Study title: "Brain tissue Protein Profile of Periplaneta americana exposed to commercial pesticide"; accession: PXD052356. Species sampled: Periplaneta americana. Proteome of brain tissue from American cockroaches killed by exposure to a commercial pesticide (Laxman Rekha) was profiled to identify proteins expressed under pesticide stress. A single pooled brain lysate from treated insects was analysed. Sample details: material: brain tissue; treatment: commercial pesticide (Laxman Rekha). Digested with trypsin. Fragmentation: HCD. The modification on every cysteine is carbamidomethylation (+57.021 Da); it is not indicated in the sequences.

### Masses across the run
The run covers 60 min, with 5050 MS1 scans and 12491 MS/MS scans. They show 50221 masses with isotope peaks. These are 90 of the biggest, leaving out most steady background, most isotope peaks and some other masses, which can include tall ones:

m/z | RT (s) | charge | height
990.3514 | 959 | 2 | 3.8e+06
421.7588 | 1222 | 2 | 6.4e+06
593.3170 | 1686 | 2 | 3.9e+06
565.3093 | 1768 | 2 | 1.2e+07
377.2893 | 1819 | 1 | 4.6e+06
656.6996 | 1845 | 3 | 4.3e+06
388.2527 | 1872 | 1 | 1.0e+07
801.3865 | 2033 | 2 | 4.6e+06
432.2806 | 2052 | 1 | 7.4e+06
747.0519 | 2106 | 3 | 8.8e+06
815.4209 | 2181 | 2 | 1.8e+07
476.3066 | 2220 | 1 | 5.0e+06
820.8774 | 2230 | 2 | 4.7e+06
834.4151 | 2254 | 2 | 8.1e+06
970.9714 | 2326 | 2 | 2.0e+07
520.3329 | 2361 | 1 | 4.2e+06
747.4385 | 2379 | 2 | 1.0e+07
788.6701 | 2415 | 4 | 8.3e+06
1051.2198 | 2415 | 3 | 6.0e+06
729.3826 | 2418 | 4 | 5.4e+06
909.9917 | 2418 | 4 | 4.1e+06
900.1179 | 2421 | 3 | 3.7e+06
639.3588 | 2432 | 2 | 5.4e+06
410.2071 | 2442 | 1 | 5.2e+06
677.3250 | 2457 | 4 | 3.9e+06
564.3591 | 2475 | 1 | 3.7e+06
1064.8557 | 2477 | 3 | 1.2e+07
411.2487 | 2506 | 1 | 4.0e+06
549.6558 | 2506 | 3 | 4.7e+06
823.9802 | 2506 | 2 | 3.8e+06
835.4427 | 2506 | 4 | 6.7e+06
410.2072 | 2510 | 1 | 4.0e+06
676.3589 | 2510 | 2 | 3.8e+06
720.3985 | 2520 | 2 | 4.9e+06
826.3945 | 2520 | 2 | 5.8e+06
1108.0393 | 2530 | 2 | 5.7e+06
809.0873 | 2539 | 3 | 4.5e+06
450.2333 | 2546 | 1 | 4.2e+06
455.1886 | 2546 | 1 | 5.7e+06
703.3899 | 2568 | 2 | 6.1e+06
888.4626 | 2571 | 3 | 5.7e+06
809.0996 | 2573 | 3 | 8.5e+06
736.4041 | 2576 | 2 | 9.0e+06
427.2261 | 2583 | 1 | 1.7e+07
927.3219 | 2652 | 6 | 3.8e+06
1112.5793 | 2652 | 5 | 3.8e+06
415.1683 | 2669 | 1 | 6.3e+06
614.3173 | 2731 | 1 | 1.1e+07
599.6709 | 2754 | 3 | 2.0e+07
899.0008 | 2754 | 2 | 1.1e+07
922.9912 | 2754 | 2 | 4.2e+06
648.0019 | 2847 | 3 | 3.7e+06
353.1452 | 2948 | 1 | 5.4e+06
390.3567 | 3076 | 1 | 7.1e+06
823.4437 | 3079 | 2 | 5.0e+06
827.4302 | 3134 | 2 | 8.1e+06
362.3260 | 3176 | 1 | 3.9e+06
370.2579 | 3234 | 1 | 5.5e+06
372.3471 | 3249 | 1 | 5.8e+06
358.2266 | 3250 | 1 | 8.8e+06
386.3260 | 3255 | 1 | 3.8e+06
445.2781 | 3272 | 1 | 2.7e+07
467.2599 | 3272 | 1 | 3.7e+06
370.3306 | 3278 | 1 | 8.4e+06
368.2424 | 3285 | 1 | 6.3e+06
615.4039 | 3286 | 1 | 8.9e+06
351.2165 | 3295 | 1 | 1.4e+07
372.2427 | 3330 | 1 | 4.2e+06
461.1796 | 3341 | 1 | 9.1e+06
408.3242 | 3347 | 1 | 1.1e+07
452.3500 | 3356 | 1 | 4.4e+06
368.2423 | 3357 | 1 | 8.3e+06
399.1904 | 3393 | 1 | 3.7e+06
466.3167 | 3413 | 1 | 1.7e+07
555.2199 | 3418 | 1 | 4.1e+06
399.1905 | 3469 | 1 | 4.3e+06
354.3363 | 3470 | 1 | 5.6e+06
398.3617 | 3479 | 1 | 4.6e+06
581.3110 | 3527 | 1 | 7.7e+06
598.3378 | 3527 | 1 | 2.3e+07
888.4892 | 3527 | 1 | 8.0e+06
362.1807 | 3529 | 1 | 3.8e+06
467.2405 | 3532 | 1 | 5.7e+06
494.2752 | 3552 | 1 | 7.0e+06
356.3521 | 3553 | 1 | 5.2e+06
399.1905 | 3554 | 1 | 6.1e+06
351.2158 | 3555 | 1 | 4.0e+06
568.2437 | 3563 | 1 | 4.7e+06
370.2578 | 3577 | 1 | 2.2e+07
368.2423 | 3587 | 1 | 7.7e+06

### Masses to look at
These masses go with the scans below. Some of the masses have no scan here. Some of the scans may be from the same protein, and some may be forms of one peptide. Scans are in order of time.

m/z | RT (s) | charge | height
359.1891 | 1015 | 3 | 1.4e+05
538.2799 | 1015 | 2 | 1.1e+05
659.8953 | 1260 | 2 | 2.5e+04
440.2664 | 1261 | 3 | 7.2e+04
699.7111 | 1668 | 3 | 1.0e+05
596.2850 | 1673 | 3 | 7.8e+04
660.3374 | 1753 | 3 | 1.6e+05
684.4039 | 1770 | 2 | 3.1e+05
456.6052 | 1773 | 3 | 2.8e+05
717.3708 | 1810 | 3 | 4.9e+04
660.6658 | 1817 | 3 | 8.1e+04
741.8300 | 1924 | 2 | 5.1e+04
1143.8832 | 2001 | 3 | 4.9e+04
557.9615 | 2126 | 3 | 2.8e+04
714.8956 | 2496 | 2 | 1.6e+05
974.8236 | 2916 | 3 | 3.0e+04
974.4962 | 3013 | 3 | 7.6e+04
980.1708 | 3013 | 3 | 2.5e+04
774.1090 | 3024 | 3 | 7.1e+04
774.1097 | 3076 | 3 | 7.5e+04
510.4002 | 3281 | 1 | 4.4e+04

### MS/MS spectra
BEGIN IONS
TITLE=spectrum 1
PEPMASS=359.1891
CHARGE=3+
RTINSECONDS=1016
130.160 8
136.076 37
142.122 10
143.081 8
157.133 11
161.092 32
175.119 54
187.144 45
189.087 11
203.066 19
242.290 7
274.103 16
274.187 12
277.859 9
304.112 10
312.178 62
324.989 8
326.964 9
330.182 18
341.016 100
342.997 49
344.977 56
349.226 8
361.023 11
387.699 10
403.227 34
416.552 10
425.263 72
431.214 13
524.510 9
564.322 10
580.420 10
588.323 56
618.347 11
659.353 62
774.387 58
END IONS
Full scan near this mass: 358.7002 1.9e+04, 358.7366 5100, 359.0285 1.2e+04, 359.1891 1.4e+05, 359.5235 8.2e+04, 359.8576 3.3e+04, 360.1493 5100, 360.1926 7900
Interpretation: ITSDAYIHR
How sure: secure
Source protein: Uncharacterized protein (ANN_23811, A0ABQ8SMK3)
Assignments:
| m/z | ion |
|---|---|
| 175.119 | y1 |
| 312.178 | y2 |
| 425.263 | y3 |
| 588.323 | y4 |
| 659.353 | y5 |
| 330.182 | y5++ |
| 774.387 | y6 |
| 387.699 | y6++ |
| 431.214 | y7++ |
| 187.144 | a2 |
| 161.092 | int TS-CO |
| 189.087 | int TS |
| 203.066 | int SD |
| 274.103 | int SDA |
| 304.112 | int TSD |
| 136.076 | Y immonium |

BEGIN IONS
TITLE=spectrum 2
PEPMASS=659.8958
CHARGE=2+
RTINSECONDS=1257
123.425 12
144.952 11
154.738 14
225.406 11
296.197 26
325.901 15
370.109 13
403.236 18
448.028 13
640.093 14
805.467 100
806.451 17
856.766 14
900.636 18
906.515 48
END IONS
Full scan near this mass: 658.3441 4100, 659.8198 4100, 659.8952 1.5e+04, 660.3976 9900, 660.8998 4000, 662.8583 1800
Interpretation: LTVVTPPVHTVR
How sure: uncertain
Source protein: Uncharacterized protein (ANN_23811, A0ABQ8SMK3), if the peptide is right
Assignments:
| m/z | ion |
|---|---|
| 805.467 | y7 |
| 403.236 | y7++ |
| 906.515 | y8 |
| 296.197 | b3-H2O |

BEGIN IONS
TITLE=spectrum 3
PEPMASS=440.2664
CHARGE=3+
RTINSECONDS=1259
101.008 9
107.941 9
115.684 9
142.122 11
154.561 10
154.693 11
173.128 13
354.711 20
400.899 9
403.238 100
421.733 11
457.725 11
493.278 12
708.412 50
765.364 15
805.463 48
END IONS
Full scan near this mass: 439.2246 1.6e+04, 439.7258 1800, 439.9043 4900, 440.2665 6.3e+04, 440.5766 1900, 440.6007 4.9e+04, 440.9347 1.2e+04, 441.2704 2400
Interpretation: LTVVTPPVHTVR
How sure: uncertain
Source protein: Uncharacterized protein (ANN_23811, A0ABQ8SMK3), if the peptide is right
Assignments:
| m/z | ion |
|---|---|
| 708.412 | y6 |
| 354.711 | y6++ |
| 805.463 | y7 |
| 403.238 | y7++ |

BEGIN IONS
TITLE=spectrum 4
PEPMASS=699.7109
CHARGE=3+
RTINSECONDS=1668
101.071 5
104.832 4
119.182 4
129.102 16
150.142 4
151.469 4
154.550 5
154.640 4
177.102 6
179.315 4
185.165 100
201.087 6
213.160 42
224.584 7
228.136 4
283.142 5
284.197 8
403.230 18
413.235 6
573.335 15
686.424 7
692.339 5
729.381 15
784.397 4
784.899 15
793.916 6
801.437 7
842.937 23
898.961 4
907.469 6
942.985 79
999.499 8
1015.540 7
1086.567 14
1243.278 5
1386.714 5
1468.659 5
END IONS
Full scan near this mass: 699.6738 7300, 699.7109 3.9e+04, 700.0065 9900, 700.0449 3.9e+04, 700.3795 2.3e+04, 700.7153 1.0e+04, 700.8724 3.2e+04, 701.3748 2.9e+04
Interpretation: VIAEVQAGDKADVDIAVNAAK
How sure: secure
Source protein: Putative Per a allergen (A0A2P0XIF5)
Assignments:
| m/z | ion |
|---|---|
| 403.230 | y4 |
| 573.335 | y6 |
| 686.424 | y7 |
| 801.437 | y8 |
| 1015.540 | y10 |
| 1086.567 | y11 |
| 1386.714 | y14 |
| 729.381 | y15++ |
| 842.937 | y17++ |
| 907.469 | y18++ |
| 942.985 | y19++ |
| 213.160 | b2 |
| 284.197 | b3 |
| 413.235 | b4 |
| 129.102 | y1-H2O |
| 784.397 | y16-H2O++ |
| 784.899 | y16-NH3++ |
| 898.961 | y18-NH3++ |
| 185.165 | a2 |
| 201.087 | int AE |
| 101.071 | Q immonium |

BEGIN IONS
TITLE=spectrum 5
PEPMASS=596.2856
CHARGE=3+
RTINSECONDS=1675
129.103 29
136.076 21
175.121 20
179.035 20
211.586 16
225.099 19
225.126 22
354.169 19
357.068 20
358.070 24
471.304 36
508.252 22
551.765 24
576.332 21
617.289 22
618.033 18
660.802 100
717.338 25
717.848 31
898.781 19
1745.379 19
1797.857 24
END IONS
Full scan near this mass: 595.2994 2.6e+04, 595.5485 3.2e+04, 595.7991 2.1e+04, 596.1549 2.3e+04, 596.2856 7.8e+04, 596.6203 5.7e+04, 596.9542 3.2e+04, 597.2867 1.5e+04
Interpretation: [-17.0265]-QEILSMSHYDEPAKR
How sure: secure
Source protein: Uncharacterized protein (ANN_23811, A0ABQ8SMK3)
Assignments:
| m/z | ion |
|---|---|
| 175.121 | y1 |
| 471.304 | y4 |
| 508.252 | y8++ |
| 551.765 | y9++ |
| 617.289 | y10++ |
| 660.802 | y11++ |
| 717.338 | y12++ |
| 354.169 | b3 |
| 225.099 | int SH |
| 136.076 | Y immonium |

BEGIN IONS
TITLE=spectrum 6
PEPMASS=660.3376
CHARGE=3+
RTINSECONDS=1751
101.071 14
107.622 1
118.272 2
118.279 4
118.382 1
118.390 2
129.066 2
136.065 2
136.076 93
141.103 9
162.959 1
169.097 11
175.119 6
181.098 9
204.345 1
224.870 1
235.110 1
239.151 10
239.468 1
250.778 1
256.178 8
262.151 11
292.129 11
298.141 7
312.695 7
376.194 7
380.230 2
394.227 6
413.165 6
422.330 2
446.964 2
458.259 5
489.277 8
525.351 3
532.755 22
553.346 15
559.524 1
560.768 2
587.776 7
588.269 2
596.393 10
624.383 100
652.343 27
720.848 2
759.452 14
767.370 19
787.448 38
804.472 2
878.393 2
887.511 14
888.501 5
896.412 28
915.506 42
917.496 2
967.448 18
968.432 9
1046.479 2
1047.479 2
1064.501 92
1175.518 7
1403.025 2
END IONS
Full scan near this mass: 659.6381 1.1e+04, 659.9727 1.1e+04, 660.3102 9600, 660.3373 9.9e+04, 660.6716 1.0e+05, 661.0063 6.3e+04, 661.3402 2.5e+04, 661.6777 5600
Interpretation: VRPSLAYQPAEDYLNSR
How sure: secure
Source protein: Uncharacterized protein (ANN_23811, A0ABQ8SMK3)
Assignments:
| m/z | ion |
|---|---|
| 175.119 | y1 |
| 262.151 | y2 |
| 376.194 | y3 |
| 489.277 | y4 |
| 652.343 | y5 |
| 767.370 | y6 |
| 896.412 | y7 |
| 967.448 | y8 |
| 1064.501 | y9 |
| 532.755 | y9++ |
| 256.178 | b2 |
| 553.346 | b5 |
| 624.383 | b6 |
| 312.695 | b6++ |
| 787.448 | b7 |
| 394.227 | b7++ |
| 915.506 | b8 |
| 458.259 | b8++ |
| 1047.479 | y9-NH3 |
| 587.776 | y10-H2O++ |
| 588.269 | y10-NH3++ |
| 239.151 | b2-NH3 |
| 525.351 | a5 |
| 759.452 | a7 |
| 887.511 | a8 |
| 141.103 | int PA-CO |
| 169.097 | int PA |
| 235.110 | int AY |
| 292.129 | int YQ |
| 298.141 | int PAE |
| 413.165 | int PAED |
| 101.071 | Q immonium |
| 136.076 | Y immonium |

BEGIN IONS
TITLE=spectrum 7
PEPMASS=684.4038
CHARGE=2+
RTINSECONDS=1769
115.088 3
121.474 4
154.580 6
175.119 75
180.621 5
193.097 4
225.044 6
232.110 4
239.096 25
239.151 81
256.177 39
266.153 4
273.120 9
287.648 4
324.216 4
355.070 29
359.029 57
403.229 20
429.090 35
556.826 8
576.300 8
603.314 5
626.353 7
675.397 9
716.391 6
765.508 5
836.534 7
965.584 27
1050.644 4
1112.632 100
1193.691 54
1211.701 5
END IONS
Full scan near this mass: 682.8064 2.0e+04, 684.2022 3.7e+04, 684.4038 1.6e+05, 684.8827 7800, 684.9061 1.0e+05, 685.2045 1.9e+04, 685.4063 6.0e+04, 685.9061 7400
Interpretation: VRPSVILAEIDR
How sure: secure
Source protein: Uncharacterized protein (ANN_23811, A0ABQ8SMK3)
Assignments:
| m/z | ion |
|---|---|
| 175.119 | y1 |
| 403.229 | y3 |
| 603.314 | y5 |
| 716.391 | y6 |
| 1112.632 | y10 |
| 556.826 | y10++ |
| 256.177 | b2 |
| 765.508 | b7 |
| 836.534 | b8 |
| 965.584 | b9 |
| 1193.691 | b11 |
| 273.120 | y2-NH3 |
| 626.353 | y11-NH3++ |
| 239.151 | b2-NH3 |
| 675.397 | parent-H2O++ |

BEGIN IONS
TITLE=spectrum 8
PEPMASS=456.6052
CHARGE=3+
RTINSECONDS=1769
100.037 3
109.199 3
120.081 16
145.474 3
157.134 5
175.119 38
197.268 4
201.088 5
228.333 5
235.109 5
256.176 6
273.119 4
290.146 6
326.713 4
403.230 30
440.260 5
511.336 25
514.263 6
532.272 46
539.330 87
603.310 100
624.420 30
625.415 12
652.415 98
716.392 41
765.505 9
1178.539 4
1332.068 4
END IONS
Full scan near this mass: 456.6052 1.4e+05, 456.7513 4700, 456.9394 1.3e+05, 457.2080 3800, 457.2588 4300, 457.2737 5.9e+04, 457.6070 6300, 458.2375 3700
Same neutral mass as scan 7, at another charge and at about the same time. Shared peaks include scan 7's b2, b7, y1, y3, y5 and y6.
Interpretation: VRPSVILAEIDR
How sure: secure
Source protein: Uncharacterized protein (ANN_23811, A0ABQ8SMK3)
Assignments:
| m/z | ion |
|---|---|
| 175.119 | y1 |
| 290.146 | y2 |
| 403.230 | y3 |
| 532.272 | y4 |
| 603.310 | y5 |
| 716.392 | y6 |
| 256.176 | b2 |
| 440.260 | b4 |
| 539.330 | b5 |
| 652.415 | b6 |
| 326.713 | b6++ |
| 765.505 | b7 |
| 273.119 | y2-NH3 |
| 514.263 | y4-H2O |
| 120.081 | b2-NH3++ |
| 511.336 | a5 |
| 624.420 | a6 |
| 201.088 | int AE |

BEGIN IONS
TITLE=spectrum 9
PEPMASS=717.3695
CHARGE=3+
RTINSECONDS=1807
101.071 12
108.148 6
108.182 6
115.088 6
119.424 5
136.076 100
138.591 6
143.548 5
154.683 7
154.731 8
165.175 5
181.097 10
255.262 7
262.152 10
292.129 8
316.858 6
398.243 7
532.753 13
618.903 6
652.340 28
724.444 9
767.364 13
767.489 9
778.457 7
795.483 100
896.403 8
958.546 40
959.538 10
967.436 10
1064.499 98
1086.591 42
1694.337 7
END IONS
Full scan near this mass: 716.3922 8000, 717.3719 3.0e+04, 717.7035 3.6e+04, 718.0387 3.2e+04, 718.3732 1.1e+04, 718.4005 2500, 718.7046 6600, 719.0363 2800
Compared with scan 6, the neutral mass is about 171.10 Da heavier. Recurring here: scan 6's y2, y5, y6, y7, y8, y9 and y9++. Shifted by that mass, divided by the ion's charge: that scan's b5 to 724.444 (b6 here), b6 to 795.483 (b7 here), b6++ to 398.243 (b7++ here), b7 to 958.546 (b8 here), b8 to 1086.591 (b9 here).
Interpretation: K[+43.0058]VRPSLAYQPAEDYLNSR
How sure: probable
Next best: [+43.0058]-KVRPSLAYQPAEDYLNSR, outside chance
Too few site-determining ions to place the modification firmly.
Source protein: Uncharacterized protein (ANN_23811, A0ABQ8SMK3)
Assignments, assuming the first:
| m/z | ion |
|---|---|
| 262.152 | y2 |
| 652.340 | y5 |
| 767.364 | y6 |
| 896.403 | y7 |
| 967.436 | y8 |
| 1064.499 | y9 |
| 532.753 | y9++ |
| 724.444 | b6 |
| 795.483 | b7 |
| 398.243 | b7++ |
| 958.546 | b8 |
| 1086.591 | b9 |
| 778.457 | b7-NH3 |
| 767.489 | a7 |
| 292.129 | int YQ |
| 101.071 | Q immonium |
| 136.076 | Y immonium |

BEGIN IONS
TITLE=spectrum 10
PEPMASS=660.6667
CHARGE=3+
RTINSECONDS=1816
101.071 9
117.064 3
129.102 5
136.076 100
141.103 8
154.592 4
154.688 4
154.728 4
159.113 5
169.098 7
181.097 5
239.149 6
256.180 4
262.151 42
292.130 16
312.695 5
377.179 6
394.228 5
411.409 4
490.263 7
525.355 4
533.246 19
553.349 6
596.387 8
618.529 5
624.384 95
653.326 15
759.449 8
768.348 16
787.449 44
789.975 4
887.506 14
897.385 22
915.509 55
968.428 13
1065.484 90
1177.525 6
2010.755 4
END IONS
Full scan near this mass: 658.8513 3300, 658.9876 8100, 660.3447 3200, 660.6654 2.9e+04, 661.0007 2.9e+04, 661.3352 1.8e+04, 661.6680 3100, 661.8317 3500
Against scan 6, this peptide measures about 0.99 Da heavier. Shared peaks include scan 6's b2, b5, b6, b6++, b7, b7++, b8 and y2. Shifted by that mass: scan 6's y3 to 377.179, y4 to 490.263, y5 to 653.326, y6 to 768.348, y8 to 968.428.
Interpretation: VRPSLAYQPAEDYLN[+0.9840]SR
How sure: secure
Source protein: Uncharacterized protein (ANN_23811, A0ABQ8SMK3)
Assignments:
| m/z | ion |
|---|---|
| 262.151 | y2 |
| 377.179 | y3 |
| 490.263 | y4 |
| 653.326 | y5 |
| 768.348 | y6 |
| 968.428 | y8 |
| 1065.484 | y9 |
| 533.246 | y9++ |
| 256.180 | b2 |
| 553.349 | b5 |
| 624.384 | b6 |
| 312.695 | b6++ |
| 787.449 | b7 |
| 394.228 | b7++ |
| 915.509 | b8 |
| 239.149 | b2-NH3 |
| 525.355 | a5 |
| 596.387 | a6 |
| 759.449 | a7 |
| 887.506 | a8 |
| 141.103 | int PA-CO |
| 169.098 | int PA |
| 292.130 | int YQ |
| 101.071 | Q immonium |
| 136.076 | Y immonium |

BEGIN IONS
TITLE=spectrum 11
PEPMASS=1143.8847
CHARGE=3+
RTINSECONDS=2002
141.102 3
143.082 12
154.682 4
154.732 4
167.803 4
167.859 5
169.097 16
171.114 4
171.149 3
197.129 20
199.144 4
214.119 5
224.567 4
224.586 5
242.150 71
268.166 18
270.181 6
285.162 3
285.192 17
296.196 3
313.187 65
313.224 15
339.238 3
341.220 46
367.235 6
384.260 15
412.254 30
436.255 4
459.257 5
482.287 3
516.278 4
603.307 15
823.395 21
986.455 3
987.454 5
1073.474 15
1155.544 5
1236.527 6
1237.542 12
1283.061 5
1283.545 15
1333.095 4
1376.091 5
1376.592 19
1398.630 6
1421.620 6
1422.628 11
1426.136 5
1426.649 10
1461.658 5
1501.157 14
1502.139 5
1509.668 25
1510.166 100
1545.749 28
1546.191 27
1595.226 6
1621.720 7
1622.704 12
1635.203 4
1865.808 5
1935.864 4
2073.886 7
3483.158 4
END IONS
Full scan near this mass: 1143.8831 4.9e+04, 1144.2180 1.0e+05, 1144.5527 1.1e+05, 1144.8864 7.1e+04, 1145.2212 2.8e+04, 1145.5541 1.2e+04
Interpretation: no confident match

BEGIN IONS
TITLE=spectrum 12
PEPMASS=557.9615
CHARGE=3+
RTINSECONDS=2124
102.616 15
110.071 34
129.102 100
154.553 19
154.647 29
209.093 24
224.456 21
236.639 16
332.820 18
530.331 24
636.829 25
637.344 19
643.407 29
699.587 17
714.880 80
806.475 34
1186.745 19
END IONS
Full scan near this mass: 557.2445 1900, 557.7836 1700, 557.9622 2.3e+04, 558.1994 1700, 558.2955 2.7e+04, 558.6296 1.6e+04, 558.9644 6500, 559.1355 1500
Interpretation: DKGVDVDHYIELIR
How sure: probable
Source protein: a variant or close relative of Protein G12 (ANN_08833, A0ABQ8T4S9)
Assignments:
| m/z | ion |
|---|---|
| 530.331 | y4 |
| 643.407 | y5 |
| 806.475 | y6 |
| 636.829 | y10++ |
| 714.880 | y12++ |
| 110.071 | H immonium |

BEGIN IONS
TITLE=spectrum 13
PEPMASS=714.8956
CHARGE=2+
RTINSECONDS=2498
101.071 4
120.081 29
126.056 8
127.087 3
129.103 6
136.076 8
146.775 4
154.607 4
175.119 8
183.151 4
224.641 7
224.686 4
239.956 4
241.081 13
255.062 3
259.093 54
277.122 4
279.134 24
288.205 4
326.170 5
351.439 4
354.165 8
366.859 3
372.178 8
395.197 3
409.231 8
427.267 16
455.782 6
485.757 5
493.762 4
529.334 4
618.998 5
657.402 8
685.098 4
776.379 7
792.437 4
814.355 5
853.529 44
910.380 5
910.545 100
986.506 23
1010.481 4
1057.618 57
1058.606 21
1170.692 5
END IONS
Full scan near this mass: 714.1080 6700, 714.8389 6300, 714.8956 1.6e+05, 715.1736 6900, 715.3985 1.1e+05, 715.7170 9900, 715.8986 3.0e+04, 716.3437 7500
Interpretation: EEIFGPVQQILR
How sure: secure
Source protein: Putative Per a allergen (A0A2P0XIF5)
Assignments:
| m/z | ion |
|---|---|
| 175.119 | y1 |
| 288.205 | y2 |
| 657.402 | y5 |
| 853.529 | y7 |
| 427.267 | y7++ |
| 910.545 | y8 |
| 455.782 | y8++ |
| 1057.618 | y9 |
| 1170.692 | y10 |
| 259.093 | b2 |
| 372.178 | b3 |
| 241.081 | b2-H2O |
| 354.165 | b3-H2O |
| 1010.481 | b9-H2O |
| 101.071 | Q immonium |
| 120.081 | F immonium |

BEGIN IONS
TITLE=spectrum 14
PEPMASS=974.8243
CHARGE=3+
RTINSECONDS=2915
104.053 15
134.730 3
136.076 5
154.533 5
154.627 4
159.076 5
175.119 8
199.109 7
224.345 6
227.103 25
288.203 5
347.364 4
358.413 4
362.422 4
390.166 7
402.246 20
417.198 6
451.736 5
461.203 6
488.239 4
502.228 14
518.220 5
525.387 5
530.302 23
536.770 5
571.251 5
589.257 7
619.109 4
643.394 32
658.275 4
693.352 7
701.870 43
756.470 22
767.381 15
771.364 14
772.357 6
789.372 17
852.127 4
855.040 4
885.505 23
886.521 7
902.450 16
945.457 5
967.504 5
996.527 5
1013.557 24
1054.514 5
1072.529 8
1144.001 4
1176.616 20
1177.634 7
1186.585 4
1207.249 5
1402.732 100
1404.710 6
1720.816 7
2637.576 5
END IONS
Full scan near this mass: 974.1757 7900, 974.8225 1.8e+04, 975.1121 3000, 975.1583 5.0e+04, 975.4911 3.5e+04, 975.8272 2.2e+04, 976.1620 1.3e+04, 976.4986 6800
Interpretation: SPEFQSIISTLN[+0.9840]AMPEYQELLQNLR
How sure: probable
Source protein: Protein G12 (ANN_08833, A0ABQ8T4S9)
Assignments:
| m/z | ion |
|---|---|
| 175.119 | y1 |
| 288.203 | y2 |
| 402.246 | y3 |
| 530.302 | y4 |
| 643.394 | y5 |
| 756.470 | y6 |
| 885.505 | y7 |
| 1013.557 | y8 |
| 1176.616 | y9 |
| 1402.732 | y11 |
| 701.870 | y11++ |
| 767.381 | y12++ |
| 967.504 | y16++ |
| 461.203 | b4 |
| 589.257 | b5 |
| 789.372 | b7 |
| 902.450 | b8 |
| 996.527 | y8-NH3 |
| 693.352 | y11-NH3++ |
| 571.251 | b5-H2O |
| 658.275 | b6-H2O |
| 771.364 | b7-H2O |
| 772.357 | b7-NH3 |
| 1072.529 | b10-H2O |
| 1186.585 | b11-NH3 |
| 199.109 | int PE-CO |
| 227.103 | int PE |
| 390.166 | int PEY |
| 417.198 | int STLN[+0.9840] |
| 502.228 | int PEFQ |
| 518.220 | int PEYQ |
| 104.053 | M immonium |
| 136.076 | Y immonium |

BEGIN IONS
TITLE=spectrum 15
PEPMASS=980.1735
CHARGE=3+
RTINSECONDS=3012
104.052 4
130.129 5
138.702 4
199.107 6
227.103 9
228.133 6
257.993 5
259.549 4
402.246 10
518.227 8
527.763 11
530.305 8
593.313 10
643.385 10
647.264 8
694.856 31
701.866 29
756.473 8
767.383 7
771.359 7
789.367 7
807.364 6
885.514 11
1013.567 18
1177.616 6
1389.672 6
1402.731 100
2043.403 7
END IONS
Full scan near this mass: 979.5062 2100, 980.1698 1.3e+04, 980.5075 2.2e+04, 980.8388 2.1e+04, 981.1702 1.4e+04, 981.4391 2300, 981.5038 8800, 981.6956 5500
Interpretation: SPEFQSIISTLNAM[+15.9949]PEYQELLQNLR picked at isotope +1
How sure: probable
Source protein: Protein G12 (ANN_08833, A0ABQ8T4S9)
Assignments:
| m/z | ion |
|---|---|
| 402.246 | y3 |
| 530.305 | y4 |
| 643.385 | y5 |
| 756.473 | y6 |
| 885.514 | y7 |
| 1013.567 | y8 |
| 1402.731 | y11 |
| 701.866 | y11++ |
| 789.367 | b7 |
| 771.359 | b7-H2O |
| 199.107 | int PE-CO |
| 227.103 | int PE |
| 228.133 | int LN |
| 518.227 | int PEYQ |
| 647.264 | int PEYQE |
| 104.052 | M immonium |

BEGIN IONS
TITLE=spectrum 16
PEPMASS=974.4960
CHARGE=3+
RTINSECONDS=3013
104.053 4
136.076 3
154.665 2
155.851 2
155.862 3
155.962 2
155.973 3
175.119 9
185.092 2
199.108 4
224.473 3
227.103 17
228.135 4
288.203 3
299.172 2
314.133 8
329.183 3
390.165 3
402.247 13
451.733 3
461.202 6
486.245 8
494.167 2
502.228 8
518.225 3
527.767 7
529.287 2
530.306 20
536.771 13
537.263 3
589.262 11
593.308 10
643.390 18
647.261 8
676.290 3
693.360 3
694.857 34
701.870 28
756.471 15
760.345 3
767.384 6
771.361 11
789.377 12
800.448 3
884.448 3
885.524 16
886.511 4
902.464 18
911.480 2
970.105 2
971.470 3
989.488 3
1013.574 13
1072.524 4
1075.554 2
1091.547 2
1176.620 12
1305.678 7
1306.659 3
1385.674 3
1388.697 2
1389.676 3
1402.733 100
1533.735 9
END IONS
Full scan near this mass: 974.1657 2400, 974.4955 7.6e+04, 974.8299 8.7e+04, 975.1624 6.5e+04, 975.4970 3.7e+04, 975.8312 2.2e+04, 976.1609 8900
Relative to scan 14, the neutral mass is about 0.98 Da lighter. Shared peaks include that scan's y5, y6, y7, y8, y9, y11, y11++ and y12++.
Interpretation: SPEFQSIISTLNAMPEYQELLQNLR
How sure: secure
Source protein: Protein G12 (ANN_08833, A0ABQ8T4S9)
Assignments:
| m/z | ion |
|---|---|
| 175.119 | y1 |
| 288.203 | y2 |
| 402.247 | y3 |
| 530.306 | y4 |
| 643.390 | y5 |
| 756.471 | y6 |
| 885.524 | y7 |
| 1013.574 | y8 |
| 1176.620 | y9 |
| 1305.678 | y10 |
| 1402.733 | y11 |
| 701.870 | y11++ |
| 767.384 | y12++ |
| 185.092 | b2 |
| 314.133 | b3 |
| 461.202 | b4 |
| 589.262 | b5 |
| 676.290 | b6 |
| 789.377 | b7 |
| 902.464 | b8 |
| 989.488 | b9 |
| 1388.697 | b13 |
| 693.360 | y11-NH3++ |
| 771.361 | b7-H2O |
| 884.448 | b8-H2O |
| 971.470 | b9-H2O |
| 1072.524 | b10-H2O |
| 199.108 | int PE-CO |
| 227.103 | int PE |
| 228.135 | int LN |
| 299.172 | int LNA |
| 329.183 | int QSI |
| 390.165 | int PEY |
| 502.228 | int PEFQ |
| 518.225 | int PEYQ |
| 104.053 | M immonium |
| 136.076 | Y immonium |

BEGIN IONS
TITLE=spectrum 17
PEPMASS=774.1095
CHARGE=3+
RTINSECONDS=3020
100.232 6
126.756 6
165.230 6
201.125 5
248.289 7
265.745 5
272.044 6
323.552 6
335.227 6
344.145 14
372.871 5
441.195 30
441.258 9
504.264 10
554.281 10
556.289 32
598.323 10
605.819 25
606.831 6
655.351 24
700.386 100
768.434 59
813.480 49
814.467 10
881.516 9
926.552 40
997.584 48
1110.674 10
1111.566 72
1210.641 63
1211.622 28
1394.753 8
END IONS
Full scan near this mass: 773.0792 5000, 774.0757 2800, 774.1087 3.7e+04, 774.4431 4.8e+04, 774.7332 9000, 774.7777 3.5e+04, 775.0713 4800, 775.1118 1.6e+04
Interpretation: RGVGVDGLIDDIIAILPIDDLK
How sure: uncertain
Source protein: Protein G12 (ANN_08833, A0ABQ8T4S9), if the peptide is right
Assignments:
| m/z | ion |
|---|---|
| 700.386 | y6 |
| 813.480 | y7 |
| 926.552 | y8 |
| 997.584 | y9 |
| 1110.674 | y10 |
| 1210.641 | b12 |
| 605.819 | b12++ |
| 1394.753 | b14 |
| 768.434 | parent-NH3+++ |
| 344.145 | int IDD |
| 441.195 | int PIDD |
| 554.281 | int PIDDL |

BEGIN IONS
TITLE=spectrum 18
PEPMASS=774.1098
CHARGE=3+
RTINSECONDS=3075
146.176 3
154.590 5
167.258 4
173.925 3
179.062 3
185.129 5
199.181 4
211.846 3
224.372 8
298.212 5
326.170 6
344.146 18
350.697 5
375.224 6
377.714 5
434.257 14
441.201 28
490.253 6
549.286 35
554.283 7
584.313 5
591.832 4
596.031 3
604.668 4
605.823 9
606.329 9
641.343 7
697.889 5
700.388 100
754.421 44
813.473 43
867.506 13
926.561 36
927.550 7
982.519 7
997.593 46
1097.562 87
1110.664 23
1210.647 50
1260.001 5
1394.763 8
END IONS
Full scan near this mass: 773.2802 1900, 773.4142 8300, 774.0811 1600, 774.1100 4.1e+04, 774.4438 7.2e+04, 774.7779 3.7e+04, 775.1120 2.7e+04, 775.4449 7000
Interpretation: RGVGVDGLIDDIIAILPIDDLK
How sure: secure
Source protein: Protein G12 (ANN_08833, A0ABQ8T4S9)
Assignments:
| m/z | ion |
|---|---|
| 375.224 | y3 |
| 490.253 | y4 |
| 700.388 | y6 |
| 350.697 | y6++ |
| 813.473 | y7 |
| 926.561 | y8 |
| 997.593 | y9 |
| 1110.664 | y10 |
| 584.313 | b6 |
| 641.343 | b7 |
| 754.421 | b8 |
| 377.714 | b8++ |
| 867.506 | b9 |
| 434.257 | b9++ |
| 982.519 | b10 |
| 1097.562 | b11 |
| 549.286 | b11++ |
| 1210.647 | b12 |
| 605.823 | b12++ |
| 1394.763 | b14 |
| 697.889 | b14++ |
| 185.129 | int IA |
| 298.212 | int IIA |
| 326.170 | int PID |
| 344.146 | int IDD |
| 441.201 | int PIDD |
| 554.283 | int PIDDL |
| 606.329 | b12++ isotope |

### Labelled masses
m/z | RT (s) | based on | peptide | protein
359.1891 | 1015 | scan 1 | ITSDAYIHR | Uncharacterized protein (A0ABQ8SMK3)
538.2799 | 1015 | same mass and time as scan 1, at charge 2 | ITSDAYIHR | Uncharacterized protein (A0ABQ8SMK3)
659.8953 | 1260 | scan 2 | LTVVTPPVHTVR (uncertain) | Uncharacterized protein (A0ABQ8SMK3), if the peptide is right
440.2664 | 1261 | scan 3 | LTVVTPPVHTVR (uncertain) | Uncharacterized protein (A0ABQ8SMK3), if the peptide is right
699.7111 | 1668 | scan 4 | VIAEVQAGDKADVDIAVNAAK | Putative Per a allergen (A0A2P0XIF5)
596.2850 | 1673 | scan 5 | [-17.0265]-QEILSMSHYDEPAKR | Uncharacterized protein (A0ABQ8SMK3)
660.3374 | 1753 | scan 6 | VRPSLAYQPAEDYLNSR | Uncharacterized protein (A0ABQ8SMK3)
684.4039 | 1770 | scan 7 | VRPSVILAEIDR | Uncharacterized protein (A0ABQ8SMK3)
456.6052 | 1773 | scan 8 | VRPSVILAEIDR | Uncharacterized protein (A0ABQ8SMK3)
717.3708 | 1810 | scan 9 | K[+43.0058]VRPSLAYQPAEDYLNSR (site uncertain) | Uncharacterized protein (A0ABQ8SMK3)
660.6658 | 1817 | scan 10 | VRPSLAYQPAEDYLN[+0.9840]SR | Uncharacterized protein (A0ABQ8SMK3)
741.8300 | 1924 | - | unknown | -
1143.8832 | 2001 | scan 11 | unknown | -
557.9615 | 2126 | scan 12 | DKGVDVDHYIELIR | a variant or close relative of Protein G12 (A0ABQ8T4S9)
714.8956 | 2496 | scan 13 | EEIFGPVQQILR | Putative Per a allergen (A0A2P0XIF5)
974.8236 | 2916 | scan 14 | SPEFQSIISTLN[+0.9840]AMPEYQELLQNLR | Protein G12 (A0ABQ8T4S9)
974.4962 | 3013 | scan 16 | SPEFQSIISTLNAMPEYQELLQNLR | Protein G12 (A0ABQ8T4S9)
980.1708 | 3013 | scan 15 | SPEFQSIISTLNAM[+15.9949]PEYQELLQNLR picked at isotope +1 | Protein G12 (A0ABQ8T4S9)
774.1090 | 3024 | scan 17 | RGVGVDGLIDDIIAILPIDDLK (uncertain) | Protein G12 (A0ABQ8T4S9), if the peptide is right
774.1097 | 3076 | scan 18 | RGVGVDGLIDDIIAILPIDDLK | Protein G12 (A0ABQ8T4S9)
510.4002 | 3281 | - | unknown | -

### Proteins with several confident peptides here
- Scans 1, 5, 6, 7, 8, 9 and 10: 5 peptides of Uncharacterized protein (ANN_23811, A0ABQ8SMK3). These scans cover residues 32-43, 47-64, 180-188 and 198-212 of its 285 residues. Scans 2 and 3 may belong here too.
- Scans 4 and 13: 2 peptides of Putative Per a allergen (A0A2P0XIF5). These scans cover residues 61-81 and 411-422 of its 513 residues.
- Scans 12, 14, 15, 16 and 18: 3 peptides of Protein G12 (ANN_08833, A0ABQ8T4S9) or of its close relatives. Scan 17 may belong here too.